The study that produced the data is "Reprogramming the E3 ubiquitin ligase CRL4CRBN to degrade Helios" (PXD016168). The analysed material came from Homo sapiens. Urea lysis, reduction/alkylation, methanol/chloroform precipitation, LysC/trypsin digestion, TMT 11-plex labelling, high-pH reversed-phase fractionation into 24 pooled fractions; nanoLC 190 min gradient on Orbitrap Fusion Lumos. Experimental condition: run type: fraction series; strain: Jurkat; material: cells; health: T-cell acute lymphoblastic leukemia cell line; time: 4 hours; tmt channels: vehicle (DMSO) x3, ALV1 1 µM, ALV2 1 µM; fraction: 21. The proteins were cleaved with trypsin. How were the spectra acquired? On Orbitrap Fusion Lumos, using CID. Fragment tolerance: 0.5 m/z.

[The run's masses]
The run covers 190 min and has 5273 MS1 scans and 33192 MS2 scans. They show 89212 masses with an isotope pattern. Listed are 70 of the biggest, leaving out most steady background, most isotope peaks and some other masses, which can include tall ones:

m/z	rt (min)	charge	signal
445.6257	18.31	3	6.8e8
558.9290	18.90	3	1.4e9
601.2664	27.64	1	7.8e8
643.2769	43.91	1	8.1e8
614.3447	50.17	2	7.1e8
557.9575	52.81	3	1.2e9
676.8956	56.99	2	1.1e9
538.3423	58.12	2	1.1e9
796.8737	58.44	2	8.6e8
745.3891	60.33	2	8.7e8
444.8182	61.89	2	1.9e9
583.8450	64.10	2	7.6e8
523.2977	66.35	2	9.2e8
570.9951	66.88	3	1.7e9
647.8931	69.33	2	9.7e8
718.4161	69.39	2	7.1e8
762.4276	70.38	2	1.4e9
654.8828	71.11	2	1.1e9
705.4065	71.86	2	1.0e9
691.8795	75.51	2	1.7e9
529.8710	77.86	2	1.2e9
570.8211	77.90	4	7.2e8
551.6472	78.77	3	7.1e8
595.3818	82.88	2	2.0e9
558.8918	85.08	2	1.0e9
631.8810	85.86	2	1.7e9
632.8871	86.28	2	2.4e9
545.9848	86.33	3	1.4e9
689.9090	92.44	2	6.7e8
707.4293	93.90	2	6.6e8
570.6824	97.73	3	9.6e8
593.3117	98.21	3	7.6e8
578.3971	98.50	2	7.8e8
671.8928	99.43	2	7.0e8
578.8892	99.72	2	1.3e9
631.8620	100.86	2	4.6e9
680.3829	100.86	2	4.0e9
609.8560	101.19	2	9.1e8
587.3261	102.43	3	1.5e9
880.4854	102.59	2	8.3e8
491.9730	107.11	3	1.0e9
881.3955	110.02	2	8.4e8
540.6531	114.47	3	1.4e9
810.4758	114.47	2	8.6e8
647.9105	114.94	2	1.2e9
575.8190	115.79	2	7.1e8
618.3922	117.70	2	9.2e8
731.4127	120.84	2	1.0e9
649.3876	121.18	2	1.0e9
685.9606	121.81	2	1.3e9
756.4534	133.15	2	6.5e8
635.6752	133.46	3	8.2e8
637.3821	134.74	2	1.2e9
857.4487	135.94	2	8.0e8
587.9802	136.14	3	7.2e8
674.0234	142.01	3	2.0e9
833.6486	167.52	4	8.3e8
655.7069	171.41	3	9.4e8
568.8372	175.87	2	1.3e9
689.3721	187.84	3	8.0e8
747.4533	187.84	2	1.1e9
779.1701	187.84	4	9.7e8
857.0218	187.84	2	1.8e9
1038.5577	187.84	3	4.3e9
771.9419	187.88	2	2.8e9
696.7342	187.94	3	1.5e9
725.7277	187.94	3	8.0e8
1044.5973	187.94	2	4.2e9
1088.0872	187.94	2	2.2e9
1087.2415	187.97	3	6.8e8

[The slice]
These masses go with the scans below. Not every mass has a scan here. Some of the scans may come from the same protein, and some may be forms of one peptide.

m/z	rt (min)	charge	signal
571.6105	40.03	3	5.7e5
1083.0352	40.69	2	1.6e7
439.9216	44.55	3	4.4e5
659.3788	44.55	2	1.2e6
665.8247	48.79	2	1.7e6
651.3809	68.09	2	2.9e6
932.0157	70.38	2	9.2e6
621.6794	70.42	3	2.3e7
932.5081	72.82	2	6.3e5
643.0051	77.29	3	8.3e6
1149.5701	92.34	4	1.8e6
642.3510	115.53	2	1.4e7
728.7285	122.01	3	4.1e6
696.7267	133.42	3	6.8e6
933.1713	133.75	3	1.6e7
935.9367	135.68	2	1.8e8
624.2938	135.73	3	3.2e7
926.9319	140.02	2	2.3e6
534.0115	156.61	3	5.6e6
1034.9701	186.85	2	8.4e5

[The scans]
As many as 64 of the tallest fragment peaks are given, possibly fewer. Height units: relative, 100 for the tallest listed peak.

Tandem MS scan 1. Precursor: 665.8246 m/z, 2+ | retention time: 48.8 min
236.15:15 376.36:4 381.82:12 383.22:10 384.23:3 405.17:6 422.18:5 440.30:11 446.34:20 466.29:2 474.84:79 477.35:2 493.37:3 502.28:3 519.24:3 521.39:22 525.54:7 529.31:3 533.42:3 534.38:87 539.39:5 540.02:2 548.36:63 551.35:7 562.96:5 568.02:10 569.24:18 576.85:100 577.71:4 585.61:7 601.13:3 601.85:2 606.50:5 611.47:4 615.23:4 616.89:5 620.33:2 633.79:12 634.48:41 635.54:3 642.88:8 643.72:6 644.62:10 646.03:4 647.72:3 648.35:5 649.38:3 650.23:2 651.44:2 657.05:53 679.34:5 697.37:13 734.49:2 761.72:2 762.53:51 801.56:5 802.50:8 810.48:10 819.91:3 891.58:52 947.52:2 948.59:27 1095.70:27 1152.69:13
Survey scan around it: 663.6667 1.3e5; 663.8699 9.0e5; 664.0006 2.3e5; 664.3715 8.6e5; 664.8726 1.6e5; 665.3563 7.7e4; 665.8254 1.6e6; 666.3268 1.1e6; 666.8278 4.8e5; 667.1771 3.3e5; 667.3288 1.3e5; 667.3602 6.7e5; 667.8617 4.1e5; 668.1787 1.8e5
Labelled peaks: y2 +GC(cam) 236.15, y3 +F 383.22, y4 +G 440.30, y5 +E 569.24, y6 +Q 697.37, y7 +L 810.48, y8 +H 947.52, b3 +(tmt)-PGH 521.39, b4 +L 634.48, b5 +Q 762.53, b5^2+ 381.82, b6 +E 891.58, b6^2+ 446.34, b7 +G 948.59, b8 +F 1095.70, b8^2+ 548.36, b9 +G 1152.69, b9^2+ 576.85, y4-H2O 422.18, y5-H2O 551.35, y6-H2O 679.34, b9-H2O^2+ 568.02, a3 493.37, a4 606.50, a5 734.49, precursor-H2O^2+ 657.05, b4 13C 635.54
Match: (tmt)-PGHLQEGFGC(cam) (high)
Source protein: SERPINE1 mRNA-binding protein 1 (SERBP1, Q8NC51)

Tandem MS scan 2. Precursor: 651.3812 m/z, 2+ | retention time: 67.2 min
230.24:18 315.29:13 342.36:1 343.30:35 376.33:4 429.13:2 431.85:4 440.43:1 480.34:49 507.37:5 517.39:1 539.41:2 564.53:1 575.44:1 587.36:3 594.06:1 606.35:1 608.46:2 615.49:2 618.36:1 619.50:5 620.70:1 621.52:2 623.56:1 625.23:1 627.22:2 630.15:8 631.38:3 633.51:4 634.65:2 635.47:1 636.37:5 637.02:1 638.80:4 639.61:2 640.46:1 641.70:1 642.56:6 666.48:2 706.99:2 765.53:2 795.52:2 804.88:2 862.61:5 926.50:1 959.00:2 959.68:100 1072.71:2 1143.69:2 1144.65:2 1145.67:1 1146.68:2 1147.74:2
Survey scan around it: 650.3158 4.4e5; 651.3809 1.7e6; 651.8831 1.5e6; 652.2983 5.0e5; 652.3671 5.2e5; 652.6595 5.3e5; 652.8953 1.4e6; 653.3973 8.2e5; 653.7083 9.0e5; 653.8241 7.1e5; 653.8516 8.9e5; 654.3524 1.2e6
Labelled peaks: y1 +K(tmt) 376.33, y2 +M 507.37, y3 +E 636.37, y5 +PE 862.61, y5^2+ 431.85, y6 +P 959.68, y6^2+ 480.34, b1 +(tmt)-I 343.30, b4 +PPE 666.48, b5 +E 795.52, y3-NH3 619.50, a1 315.29, precursor-H2O^2+ 642.56
Match: (tmt)-IPPEEMK(tmt) (high)
Source protein: Cytoplasmic dynein 1 light intermediate chain 1 (DYNC1LI1, Q9Y6G9)

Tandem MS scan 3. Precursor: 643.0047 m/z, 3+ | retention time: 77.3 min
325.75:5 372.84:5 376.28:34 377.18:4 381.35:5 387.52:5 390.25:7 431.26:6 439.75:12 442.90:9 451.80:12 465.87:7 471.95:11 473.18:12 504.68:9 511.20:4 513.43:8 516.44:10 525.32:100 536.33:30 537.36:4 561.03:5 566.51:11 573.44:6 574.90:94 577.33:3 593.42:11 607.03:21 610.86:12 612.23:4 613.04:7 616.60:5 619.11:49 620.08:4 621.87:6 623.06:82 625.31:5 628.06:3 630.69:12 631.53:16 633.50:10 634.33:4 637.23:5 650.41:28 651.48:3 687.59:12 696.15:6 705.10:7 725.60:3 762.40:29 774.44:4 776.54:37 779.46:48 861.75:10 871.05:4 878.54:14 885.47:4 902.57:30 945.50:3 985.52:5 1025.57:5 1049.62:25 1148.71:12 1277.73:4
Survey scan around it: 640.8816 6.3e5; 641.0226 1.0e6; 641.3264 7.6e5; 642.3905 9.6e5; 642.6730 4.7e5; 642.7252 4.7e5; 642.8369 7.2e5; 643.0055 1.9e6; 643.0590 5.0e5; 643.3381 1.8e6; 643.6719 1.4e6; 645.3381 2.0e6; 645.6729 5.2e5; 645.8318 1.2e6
Labelled peaks: y1 +K(tmt) 376.28, y2 +C(cam) 536.33, y3 +N 650.41, y3^2+ 325.75, y4 +E 779.46, y4^2+ 390.25, y5 +V 878.54, y5^2+ 439.75, y6 +F 1025.57, y6^2+ 513.43, y7^2+ +Q 577.33, b3 +(tmt)-ETL 573.44, b5 +NS 774.44, b6 +Q 902.57, b6^2+ 451.80, b7 +F 1049.62, b7^2+ 525.32, b8 +V 1148.71, b8^2+ 574.90, b9 +E 1277.73, b11^2+ +NC(cam) 776.54, y4-NH3 762.40, b6-NH3 885.47, b6-H2O^2+ 442.90, b7-H2O^2+ 516.44, b9-H2O^2+ 630.69, b10-H2O^2+ or b4 687.59, y1 13C 377.18, y2 13C 537.36, y3 13C 651.48
Match: (tmt)-ETLNSQFVENC(cam)K(tmt) (high)
Source protein: Mitochondrial ubiquitin ligase activator of NFKB 1 (MUL1, Q969V5)

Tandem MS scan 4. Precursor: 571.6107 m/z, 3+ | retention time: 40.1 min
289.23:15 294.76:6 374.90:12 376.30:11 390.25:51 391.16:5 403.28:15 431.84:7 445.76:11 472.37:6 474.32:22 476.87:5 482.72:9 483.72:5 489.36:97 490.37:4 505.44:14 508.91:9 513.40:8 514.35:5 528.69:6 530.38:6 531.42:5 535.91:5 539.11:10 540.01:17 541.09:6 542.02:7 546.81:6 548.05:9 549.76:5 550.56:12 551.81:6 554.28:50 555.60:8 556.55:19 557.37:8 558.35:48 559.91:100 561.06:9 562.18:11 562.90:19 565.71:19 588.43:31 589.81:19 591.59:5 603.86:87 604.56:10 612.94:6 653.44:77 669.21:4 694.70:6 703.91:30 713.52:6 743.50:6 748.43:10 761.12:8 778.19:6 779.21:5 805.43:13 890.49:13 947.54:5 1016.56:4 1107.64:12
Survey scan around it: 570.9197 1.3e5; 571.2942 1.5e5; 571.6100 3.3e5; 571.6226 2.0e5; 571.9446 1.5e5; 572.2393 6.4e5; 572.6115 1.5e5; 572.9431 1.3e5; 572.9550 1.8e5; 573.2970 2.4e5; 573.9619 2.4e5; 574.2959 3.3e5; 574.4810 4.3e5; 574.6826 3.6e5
Labelled peaks: y2 +NR 289.23, y3 +T 390.25, y4 +V 489.36, y5 +V 588.43, y5^2+ 294.76, y6 +C(cam) 748.43, y6^2+ 374.90, y7 +G 805.43, y7^2+ 403.28, y8^2+ +F 476.87, y9^2+ +G 505.44, b11^2+ 612.94, y4-NH3 472.37, b5-NH3 558.35, b8-H2O 890.49, b8-H2O^2+ 445.76, b9-H2O 947.54, b9-H2O^2+ 474.32, b10-H2O^2+ 554.28, b11-H2O^2+ 603.86, b12-H2O^2+ 653.44, b13-H2O^2+ 703.91, precursor-H2O^3+ 565.71, y3 13C 391.16, y4 13C 490.37
Match: (ac)-PGHLQEGFGC(cam)VVTNR (high)
Source protein: SERPINE1 mRNA-binding protein 1 (SERBP1, Q8NC51)

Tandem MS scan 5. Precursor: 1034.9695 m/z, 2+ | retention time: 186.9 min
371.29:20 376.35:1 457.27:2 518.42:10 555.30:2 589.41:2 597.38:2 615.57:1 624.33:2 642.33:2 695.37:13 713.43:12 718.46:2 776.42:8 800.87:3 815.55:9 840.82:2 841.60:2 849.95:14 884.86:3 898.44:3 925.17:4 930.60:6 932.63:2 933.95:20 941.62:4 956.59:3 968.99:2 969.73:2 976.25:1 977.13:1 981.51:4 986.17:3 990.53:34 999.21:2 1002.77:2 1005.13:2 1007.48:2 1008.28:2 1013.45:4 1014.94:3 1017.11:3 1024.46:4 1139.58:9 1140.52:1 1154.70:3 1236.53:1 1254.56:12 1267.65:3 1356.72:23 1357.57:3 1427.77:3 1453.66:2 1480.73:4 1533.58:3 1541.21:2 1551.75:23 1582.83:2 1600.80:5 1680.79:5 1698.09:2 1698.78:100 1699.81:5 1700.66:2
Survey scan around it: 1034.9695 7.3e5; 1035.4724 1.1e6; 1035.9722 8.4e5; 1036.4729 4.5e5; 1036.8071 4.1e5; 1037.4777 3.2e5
Labelled peaks: y4 371.29, y5 +F 518.42, y6 +A 589.41, y7 +E 718.46, y8 +P 815.55, y9 +D 930.60, y13 1356.72, y14 +A 1427.77, b3 +(tmt)-SS(ph)A 555.30, b4 +S 642.33, b5 +A 713.43, b8 +PDV 1024.46, b9 +D 1139.58, b10 +D 1254.56, b12 +PE 1480.73, b13 +A 1551.75, b14 +F 1698.78, b3-H3PO4 457.27, b4-H2O 624.33, b5-H3PO4 615.57, b5-H2O 695.37, b13-H3PO4 1453.66, b13-H2O 1533.58, b14-H3PO4 1600.80, b14-H2O 1680.79, b9 13C 1140.52, y13 13C 1357.57, b14 13C 1699.81
Match: (tmt)-SS(ph)ASAPDVDDPEAFPALA (low) or (tmt)-S(ph)SASAPDVDDPEAFPALA (very low)
The site of the modification is ambiguous.
Source protein: SERPINE1 mRNA-binding protein 1 (SERBP1, Q8NC51)

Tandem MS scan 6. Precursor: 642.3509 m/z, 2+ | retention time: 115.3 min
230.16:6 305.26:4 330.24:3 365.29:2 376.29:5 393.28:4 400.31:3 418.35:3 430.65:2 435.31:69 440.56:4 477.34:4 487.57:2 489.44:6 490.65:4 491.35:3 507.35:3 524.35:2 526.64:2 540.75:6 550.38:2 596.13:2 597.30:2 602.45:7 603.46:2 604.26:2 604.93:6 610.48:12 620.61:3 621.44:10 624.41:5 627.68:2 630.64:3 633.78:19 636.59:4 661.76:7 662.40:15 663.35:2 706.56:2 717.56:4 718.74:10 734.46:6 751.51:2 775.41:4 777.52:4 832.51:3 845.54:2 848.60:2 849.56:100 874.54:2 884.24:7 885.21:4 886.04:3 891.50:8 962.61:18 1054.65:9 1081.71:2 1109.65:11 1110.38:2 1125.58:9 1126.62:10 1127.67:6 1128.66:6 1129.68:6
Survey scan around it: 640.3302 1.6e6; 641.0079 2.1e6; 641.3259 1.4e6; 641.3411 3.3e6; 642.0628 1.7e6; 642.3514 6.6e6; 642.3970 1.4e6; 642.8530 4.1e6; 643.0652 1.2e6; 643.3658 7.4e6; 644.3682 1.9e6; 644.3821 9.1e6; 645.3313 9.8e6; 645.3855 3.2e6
Labelled peaks: y3 +LFR 435.31, y4 +D 550.38, y6 +NL 777.52, y7 +N 891.50, b1 +(tmt)-Y 393.28, b2 +N 507.35, b3 +N 621.44, b4 +L 734.46, b5 +D 849.56, b6 +L 962.61, b7 +F 1109.65, y2-NH3 305.26, y3-NH3 418.35, y7-NH3 874.54, b2-H2O 489.44, b5-NH3 832.51, a1 365.29
Match: (tmt)-YNNLDLFR (high)
Source protein: Zinc finger C3H1 domain-containing protein (ZFC3H1, O60293)

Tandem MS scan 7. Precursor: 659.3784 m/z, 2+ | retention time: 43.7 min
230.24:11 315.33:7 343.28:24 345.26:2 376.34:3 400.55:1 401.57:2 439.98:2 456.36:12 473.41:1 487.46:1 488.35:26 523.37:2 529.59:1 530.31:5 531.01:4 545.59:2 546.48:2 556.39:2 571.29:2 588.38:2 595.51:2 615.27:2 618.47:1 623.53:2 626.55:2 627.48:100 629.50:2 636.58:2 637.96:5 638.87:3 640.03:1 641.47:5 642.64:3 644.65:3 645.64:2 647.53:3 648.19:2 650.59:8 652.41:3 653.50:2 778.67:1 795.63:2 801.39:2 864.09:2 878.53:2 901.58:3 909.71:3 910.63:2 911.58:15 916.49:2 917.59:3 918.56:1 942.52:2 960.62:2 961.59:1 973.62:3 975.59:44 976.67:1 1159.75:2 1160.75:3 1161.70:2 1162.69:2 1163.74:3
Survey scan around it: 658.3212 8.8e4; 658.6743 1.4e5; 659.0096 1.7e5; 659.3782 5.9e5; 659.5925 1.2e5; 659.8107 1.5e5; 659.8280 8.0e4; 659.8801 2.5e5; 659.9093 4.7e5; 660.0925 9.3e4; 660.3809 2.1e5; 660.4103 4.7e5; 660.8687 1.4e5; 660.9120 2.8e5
Relative to scan 2, this peptide measures about 15.99 Da heavier. The peaks in common include scan 2's b1 and y1. Shifted by that mass, divided by the ion's charge: that scan's y2 to 523.37, y3 to 652.41, y6 to 975.59, y6^2+ to 488.35.
Labelled peaks: y1 +K(tmt) 376.34, y2 +M(ox) 523.37, y3 +E 652.41, y6 +PPE 975.59, y6^2+ 488.35, b1 +(tmt)-I 343.28, a1 315.33, precursor-H2O^2+ 650.59, y6 13C 976.67
Match: (tmt)-IPPEEM(ox)K(tmt) (fairly high)
Source protein: Cytoplasmic dynein 1 light intermediate chain 1 (DYNC1LI1, Q9Y6G9)

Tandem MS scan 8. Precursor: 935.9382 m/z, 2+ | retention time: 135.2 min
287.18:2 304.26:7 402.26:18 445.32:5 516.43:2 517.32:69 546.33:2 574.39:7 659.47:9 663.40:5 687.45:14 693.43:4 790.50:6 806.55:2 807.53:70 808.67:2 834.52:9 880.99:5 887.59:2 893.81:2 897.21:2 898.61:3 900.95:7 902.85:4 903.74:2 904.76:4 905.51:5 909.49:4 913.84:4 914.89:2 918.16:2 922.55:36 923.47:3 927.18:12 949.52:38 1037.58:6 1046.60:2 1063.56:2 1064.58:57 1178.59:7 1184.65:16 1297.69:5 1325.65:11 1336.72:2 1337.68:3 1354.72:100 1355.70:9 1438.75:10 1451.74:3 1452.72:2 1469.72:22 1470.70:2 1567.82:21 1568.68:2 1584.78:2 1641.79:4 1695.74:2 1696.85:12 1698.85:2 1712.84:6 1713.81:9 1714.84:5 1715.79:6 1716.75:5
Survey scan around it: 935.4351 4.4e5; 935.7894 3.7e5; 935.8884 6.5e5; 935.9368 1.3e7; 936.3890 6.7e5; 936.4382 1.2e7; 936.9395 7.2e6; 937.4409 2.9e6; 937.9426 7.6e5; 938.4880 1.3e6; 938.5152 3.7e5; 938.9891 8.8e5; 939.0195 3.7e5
Labelled peaks: y2 +ER 304.26, y5 +FIE 693.43, y6 +N 807.53, y7 +D 922.55, y8 +D 1037.58, y9 +F 1184.65, y11 +GI 1354.72, y12 +D 1469.72, y13 +D 1584.78, b2 +(tmt)-GD 402.26, b3 +D 517.32, b4 +G 574.39, b5 +I 687.45, b6 +F 834.52, b7 +D 949.52, b8 +D 1064.58, b9 +N 1178.59, b10 +F 1325.65, b11 +I 1438.75, b12 +E 1567.82, b13 +E 1696.85, y6-NH3 790.50, y7-NH3 905.51, y11-H2O 1336.72, y11-NH3 1337.68, y12-H2O 1451.74, b8-H2O 1046.60, a5 659.47, a6 806.55, precursor-H2O^2+ 927.18, y6 13C 808.67, y7 13C 923.47, y11 13C 1355.70, y12 13C 1470.70, b12 13C 1568.68
Match: (tmt)-GDDGIFDDNFIEER (high)
Source protein: Sorting nexin-3 (SNX3, O60493)

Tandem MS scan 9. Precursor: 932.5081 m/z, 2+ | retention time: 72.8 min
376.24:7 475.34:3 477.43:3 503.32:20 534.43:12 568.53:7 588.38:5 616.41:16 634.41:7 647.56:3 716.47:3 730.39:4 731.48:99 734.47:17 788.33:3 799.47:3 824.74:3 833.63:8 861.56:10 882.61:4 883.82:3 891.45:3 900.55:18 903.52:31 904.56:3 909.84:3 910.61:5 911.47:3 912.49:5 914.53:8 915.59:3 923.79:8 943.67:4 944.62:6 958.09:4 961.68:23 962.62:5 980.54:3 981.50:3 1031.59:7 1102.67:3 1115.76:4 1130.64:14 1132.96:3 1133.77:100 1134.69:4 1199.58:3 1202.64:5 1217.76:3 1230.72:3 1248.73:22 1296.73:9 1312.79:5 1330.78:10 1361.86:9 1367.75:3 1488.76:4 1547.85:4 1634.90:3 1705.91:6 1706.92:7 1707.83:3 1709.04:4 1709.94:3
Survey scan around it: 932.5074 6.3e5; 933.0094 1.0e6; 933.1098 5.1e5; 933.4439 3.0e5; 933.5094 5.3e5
Labelled peaks: y1 +K(tmt) 376.24, y2 +T 477.43, y3 +G 534.43, y4 +L 647.56, y5 +S 734.47, y6 +V 833.63, y7 +Q 961.68, y9 +GD 1133.77, y10 +N(deam) 1248.73, y11 +L 1361.86, y13 +GE 1547.85, b3 +(tmt)-SGE 503.32, b4 +L 616.41, b5 +N(deam) 731.48, b7 +GD 903.52, b8 +Q 1031.59, b9 +V 1130.64, b10 +S 1217.76, b11 +L 1330.78, b13 +GT 1488.76, y5-H2O 716.47, y7-H2O 943.67, y7-NH3 944.62, y9-H2O 1115.76, y10-H2O 1230.72, b10-H2O 1199.58, b11-H2O 1312.79, a3 475.34, a4 588.38, a9 1102.67, precursor-H2O^2+ 923.79, b7 13C 904.56, y7 13C 962.62, y9 13C 1134.69
Match: (tmt)-SGELN(deam)GDQVSLGTK(tmt) (high)
Source protein: Protein CUSTOS (CUSTOS, Q96C57)

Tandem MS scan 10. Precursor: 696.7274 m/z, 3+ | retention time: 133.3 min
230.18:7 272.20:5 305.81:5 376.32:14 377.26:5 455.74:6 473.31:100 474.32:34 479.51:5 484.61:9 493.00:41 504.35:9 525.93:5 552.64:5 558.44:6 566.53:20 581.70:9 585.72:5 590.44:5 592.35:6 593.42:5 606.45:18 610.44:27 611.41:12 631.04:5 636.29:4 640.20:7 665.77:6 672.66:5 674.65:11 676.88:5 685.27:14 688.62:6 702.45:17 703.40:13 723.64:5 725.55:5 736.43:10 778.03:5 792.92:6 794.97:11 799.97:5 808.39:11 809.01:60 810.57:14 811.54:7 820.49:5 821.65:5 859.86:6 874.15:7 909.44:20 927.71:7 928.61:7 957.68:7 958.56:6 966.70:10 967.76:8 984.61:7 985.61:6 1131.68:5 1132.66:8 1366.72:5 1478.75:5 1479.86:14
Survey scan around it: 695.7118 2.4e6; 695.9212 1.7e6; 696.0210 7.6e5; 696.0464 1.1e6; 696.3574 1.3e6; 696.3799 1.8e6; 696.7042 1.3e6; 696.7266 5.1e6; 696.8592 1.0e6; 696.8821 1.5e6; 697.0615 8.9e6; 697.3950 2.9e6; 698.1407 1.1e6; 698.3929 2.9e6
Labelled peaks: y1 +K(tmt) 376.32, y2 +P 473.31, y3 +H 610.44, y3^2+ 305.81, y4 +I 723.64, y5 +S 810.57, y6 +F 957.68, y6^2+ 479.51, y8^2+ +GF 581.70, b5 702.45, b8 +PQG 984.61, b8^2+ 493.00, b9 +F 1131.68, b9^2+ 566.53, b12 +FSI 1478.75, b13^2+ +H 808.39, y3-H2O 592.35, b7-H2O 909.44, b10-H2O^2+ 631.04, b11-H2O^2+ 674.65, y2 13C 474.32, y3 13C 611.41, y5 13C 811.54
Match: (tmt)-ITSGNPQGFFSIHPK(tmt) (high)
Source protein: Protocadherin Fat 1 (FAT1, Q14517)

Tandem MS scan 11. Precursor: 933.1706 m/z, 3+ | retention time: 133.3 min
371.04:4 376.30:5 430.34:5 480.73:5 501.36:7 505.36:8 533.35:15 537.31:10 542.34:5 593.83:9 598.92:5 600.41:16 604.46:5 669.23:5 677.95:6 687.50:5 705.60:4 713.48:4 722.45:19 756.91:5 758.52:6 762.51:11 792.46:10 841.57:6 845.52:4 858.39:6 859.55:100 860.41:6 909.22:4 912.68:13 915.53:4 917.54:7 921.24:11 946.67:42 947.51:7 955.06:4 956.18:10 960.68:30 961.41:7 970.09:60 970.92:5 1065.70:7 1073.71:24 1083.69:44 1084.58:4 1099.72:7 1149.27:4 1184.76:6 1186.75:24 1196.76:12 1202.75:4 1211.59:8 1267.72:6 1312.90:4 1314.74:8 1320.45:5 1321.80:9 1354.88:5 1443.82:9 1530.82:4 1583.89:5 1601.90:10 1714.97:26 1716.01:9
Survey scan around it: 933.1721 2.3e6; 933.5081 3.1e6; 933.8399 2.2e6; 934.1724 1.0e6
Labelled peaks: y1 +K(tmt) 376.30, y2 +E 505.36, y3 +V 604.46, y4 +T 705.60, y5 +G 762.51, y6 +P 859.55, y7 +S 946.67, y8 +H 1083.69, y8^2+ 542.34, y9 +I 1196.76, y9^2+ 598.92, y10 +A 1267.72, y11 +S 1354.88, y11^2+ 677.95, y19^2+ 1099.72, y20^2+ +V 1149.27, y21^2+ +A 1184.76, b2 +(tmt)-EA 430.34, b3 +A 501.36, b4 +V 600.41, b6 +SA 758.52, b7 +S 845.52, b8 +D 960.68, b9 +I 1073.71, b9^2+ 537.31, b10 +L 1186.75, b10^2+ 593.83, b11 +Q 1314.74, b12 +E 1443.82, b12^2+ 722.45, b13 +S 1530.82, b14 +A 1601.90, b15 +I 1714.97, b17^2+ +HS 970.09, y6-H2O 841.57, y8-H2O 1065.70, b12-H2O^2+ 713.48, b13-H2O^2+ 756.91, b14-H2O 1583.89, b14-H2O^2+ 792.46, b16-H2O^2+ 917.54, b22-H2O^2+ 1202.75, y6 13C 860.41, y7 13C 947.51, y8 13C 1084.58, b15 13C 1716.01
Match: (tmt)-EAAVSASDILQESAIHSPGTVEK(tmt) (high)
Source protein: Protein CUSTOS (CUSTOS, Q96C57)

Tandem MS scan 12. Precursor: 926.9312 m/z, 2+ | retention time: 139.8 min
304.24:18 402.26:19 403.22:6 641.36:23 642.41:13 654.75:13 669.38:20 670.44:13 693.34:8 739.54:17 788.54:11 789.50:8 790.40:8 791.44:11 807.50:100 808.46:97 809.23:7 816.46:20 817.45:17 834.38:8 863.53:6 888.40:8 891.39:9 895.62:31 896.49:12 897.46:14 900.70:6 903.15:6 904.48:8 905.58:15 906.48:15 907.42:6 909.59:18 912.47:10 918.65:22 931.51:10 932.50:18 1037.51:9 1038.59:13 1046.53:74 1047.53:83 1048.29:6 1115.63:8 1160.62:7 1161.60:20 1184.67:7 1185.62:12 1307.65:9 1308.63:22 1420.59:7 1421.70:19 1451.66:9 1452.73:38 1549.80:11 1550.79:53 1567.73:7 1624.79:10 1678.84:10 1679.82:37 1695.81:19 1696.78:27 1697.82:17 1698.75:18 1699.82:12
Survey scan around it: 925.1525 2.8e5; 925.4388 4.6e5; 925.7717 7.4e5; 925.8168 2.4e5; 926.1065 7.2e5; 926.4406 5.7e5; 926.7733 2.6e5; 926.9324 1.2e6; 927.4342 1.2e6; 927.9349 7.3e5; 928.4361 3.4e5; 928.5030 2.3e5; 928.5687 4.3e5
Relative to scan 8, this peptide measures about 18.01 Da lighter. The peaks in common include that scan's b2, y2, y5, y6, y8 and y9. Moved by the same mass: that scan's b5 to 669.38, b6 to 816.46, b7 to 931.51, b8 to 1046.53, b9 to 1160.62.
Labelled peaks: y2 +ER 304.24, y5 +FIE 693.34, y6 +N 807.50, y8 +DD 1037.51, y9 +F 1184.67, y12 +D(-h2o)GI 1451.66, b2 +(tmt)-GD 402.26, b5 +D(-h2o)GI 669.38, b6 +F 816.46, b7 +D 931.51, b8 +D 1046.53, b9 +N 1160.62, b10 +F 1307.65, b11 +I 1420.59, b12 +E 1549.80, b13 +E 1678.84, y7-H2O 904.48, a5 641.36, a6 788.54, b2 13C 403.22
Match: (tmt)-GDD(-h2o)GIFDDNFIEER (fairly high)
Source protein: Sorting nexin-3 (SNX3, O60493)

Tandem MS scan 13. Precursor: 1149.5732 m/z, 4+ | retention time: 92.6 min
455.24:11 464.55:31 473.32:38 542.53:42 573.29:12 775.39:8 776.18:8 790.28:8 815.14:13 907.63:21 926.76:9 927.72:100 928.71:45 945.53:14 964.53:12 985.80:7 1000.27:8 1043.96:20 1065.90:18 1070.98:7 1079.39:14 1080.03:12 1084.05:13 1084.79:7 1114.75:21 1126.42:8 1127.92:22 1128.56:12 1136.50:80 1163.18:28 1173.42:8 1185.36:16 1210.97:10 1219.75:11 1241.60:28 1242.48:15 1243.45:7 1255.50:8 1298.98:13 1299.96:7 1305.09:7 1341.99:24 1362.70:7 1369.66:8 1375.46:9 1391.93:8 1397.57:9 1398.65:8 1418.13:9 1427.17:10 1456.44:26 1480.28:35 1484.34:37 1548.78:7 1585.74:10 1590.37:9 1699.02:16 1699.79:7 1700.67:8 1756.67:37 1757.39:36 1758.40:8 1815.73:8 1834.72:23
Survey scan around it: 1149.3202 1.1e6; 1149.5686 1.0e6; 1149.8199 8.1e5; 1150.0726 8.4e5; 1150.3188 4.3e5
Labelled peaks: y2 +PK(tmt) 473.32, y4 +PK(tmt) 927.72, y4^2+ 464.55, y6^2+ +GV 542.53, y11^2+ 815.14, y19^2+ 1219.75, y20^2+ +A 1255.50, y21^2+ +S 1298.98, b3 +(tmt)-DLD 573.29, b6 +ENE 945.53, b8 +VE 1173.42, b13^2+ 907.63, b14^2+ +N 964.53, b15^2+ +A 1000.27, b16^2+ +S 1043.96, b17^2+ +A 1079.39, b18^2+ +N 1136.50, b22^2+ 1305.09, b29^2+ 1699.02, b30^2+ +N(deam) 1756.67, b32^2+ +GV 1834.72, y16^2+ or y6-H2O 1065.90, y4 13C 928.71
Match: (tmt)-DLDENEVERPEEENASANPPSGIEDETAEN(deam)GVPK(tmt)PK(tmt) picked at isotope +1 (medium) or (tmt)-DLDENEVERPEEEN(deam)ASANPPSGIEDETAENGVPK(tmt)PK(tmt) picked at isotope +1 (very low)
Source protein: Pre-mRNA 3'-end-processing factor FIP1 (FIP1L1, Q6UN15)

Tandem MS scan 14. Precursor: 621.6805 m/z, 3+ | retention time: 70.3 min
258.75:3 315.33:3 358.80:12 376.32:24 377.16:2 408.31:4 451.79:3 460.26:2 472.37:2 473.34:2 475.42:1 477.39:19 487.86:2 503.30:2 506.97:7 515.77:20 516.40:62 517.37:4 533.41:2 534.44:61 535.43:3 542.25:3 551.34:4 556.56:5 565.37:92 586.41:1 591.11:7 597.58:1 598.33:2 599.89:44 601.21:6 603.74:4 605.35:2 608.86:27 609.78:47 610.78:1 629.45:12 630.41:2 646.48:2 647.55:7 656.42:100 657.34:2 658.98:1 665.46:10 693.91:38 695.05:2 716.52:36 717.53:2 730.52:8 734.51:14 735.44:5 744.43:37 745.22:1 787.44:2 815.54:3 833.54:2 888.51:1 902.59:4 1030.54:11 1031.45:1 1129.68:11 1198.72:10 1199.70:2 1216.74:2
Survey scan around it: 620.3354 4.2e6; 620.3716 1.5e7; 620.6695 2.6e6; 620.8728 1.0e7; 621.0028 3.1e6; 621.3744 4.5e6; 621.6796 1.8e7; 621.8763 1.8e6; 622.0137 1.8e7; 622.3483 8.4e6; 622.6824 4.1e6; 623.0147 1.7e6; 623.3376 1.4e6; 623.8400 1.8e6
Compared with scan 9, the neutral mass is about 0.98 Da lighter. Recurring here: scan 9's b3, y1, y2, y3, y4 and y5.
Labelled peaks: y1 +K(tmt) 376.32, y2 +T 477.39, y3 +G 534.44, y4 +L 647.55, y5 +S 734.51, b3 +(tmt)-SGE 503.30, b5 +LN 730.52, b6 +G 787.44, b7 +D 902.59, b7^2+ 451.79, b8 +Q 1030.54, b8^2+ 515.77, b9 +V 1129.68, b9^2+ 565.37, b10 +S 1216.74, b10^2+ 608.86, b11^2+ +L 665.46, b12^2+ +G 693.91, b13^2+ +T 744.43, y4-H2O 629.45, y5-H2O 716.52, y6-H2O 815.54, y7-H2O^2+ 472.37, b8-H2O^2+ 506.97, b9-H2O^2+ 556.56, b10-H2O 1198.72, b10-H2O^2+ 599.89, b11-H2O^2+ 656.42, y1 13C 377.16, y3 13C 535.43, y4-H2O 13C 630.41, b8 13C 1031.45, b10-H2O 13C 1199.70
Match: (tmt)-SGELNGDQVSLGTK(tmt) (high)
Source protein: Protein CUSTOS (CUSTOS, Q96C57)

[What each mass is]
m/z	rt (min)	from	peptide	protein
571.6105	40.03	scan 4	(ac)-PGHLQEGFGC(cam)VVTNR	SERBP1
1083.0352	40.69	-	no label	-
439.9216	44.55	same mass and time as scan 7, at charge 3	(tmt)-IPPEEM(ox)K(tmt)	DYNC1LI1
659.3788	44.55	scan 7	(tmt)-IPPEEM(ox)K(tmt)	DYNC1LI1
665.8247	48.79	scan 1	(tmt)-PGHLQEGFGC(cam)	SERBP1
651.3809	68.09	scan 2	(tmt)-IPPEEMK(tmt)	DYNC1LI1
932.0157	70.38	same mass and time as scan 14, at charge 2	(tmt)-SGELNGDQVSLGTK(tmt)	CUSTOS
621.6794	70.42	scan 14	(tmt)-SGELNGDQVSLGTK(tmt)	CUSTOS
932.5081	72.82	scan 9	(tmt)-SGELN(deam)GDQVSLGTK(tmt)	CUSTOS
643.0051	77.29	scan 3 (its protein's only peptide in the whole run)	(tmt)-ETLNSQFVENC(cam)K(tmt)	MUL1 (rests on one peptide)
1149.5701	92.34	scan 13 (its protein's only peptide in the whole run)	(tmt)-DLDENEVERPEEENASANPPSGIEDETAEN(deam)GVPK(tmt)PK(tmt) picked at isotope +1 (uncertain)	FIP1L1 (rests on one peptide)
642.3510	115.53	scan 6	(tmt)-YNNLDLFR	ZFC3H1
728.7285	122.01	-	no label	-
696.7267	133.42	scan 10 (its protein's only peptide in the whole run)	(tmt)-ITSGNPQGFFSIHPK(tmt)	FAT1 (rests on one peptide)
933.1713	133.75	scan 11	(tmt)-EAAVSASDILQESAIHSPGTVEK(tmt)	CUSTOS
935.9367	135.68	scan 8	(tmt)-GDDGIFDDNFIEER	SNX3
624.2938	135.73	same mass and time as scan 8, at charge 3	(tmt)-GDDGIFDDNFIEER	SNX3
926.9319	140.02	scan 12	(tmt)-GDD(-h2o)GIFDDNFIEER	SNX3
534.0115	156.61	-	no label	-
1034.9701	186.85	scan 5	(tmt)-SS(ph)ASAPDVDDPEAFPALA (site uncertain)	SERBP1

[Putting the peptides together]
- Scans 1, 4 and 5: 3 peptides of SERPINE1 mRNA-binding protein 1 (SERBP1, Q8NC51). These scans cover residues 2-16 and 391-408 of its 408 residues.
- Scans 9, 11 and 14: 2 peptides of Protein CUSTOS (CUSTOS, Q96C57). These scans cover residues 163-185 and 223-236 of its 262 residues.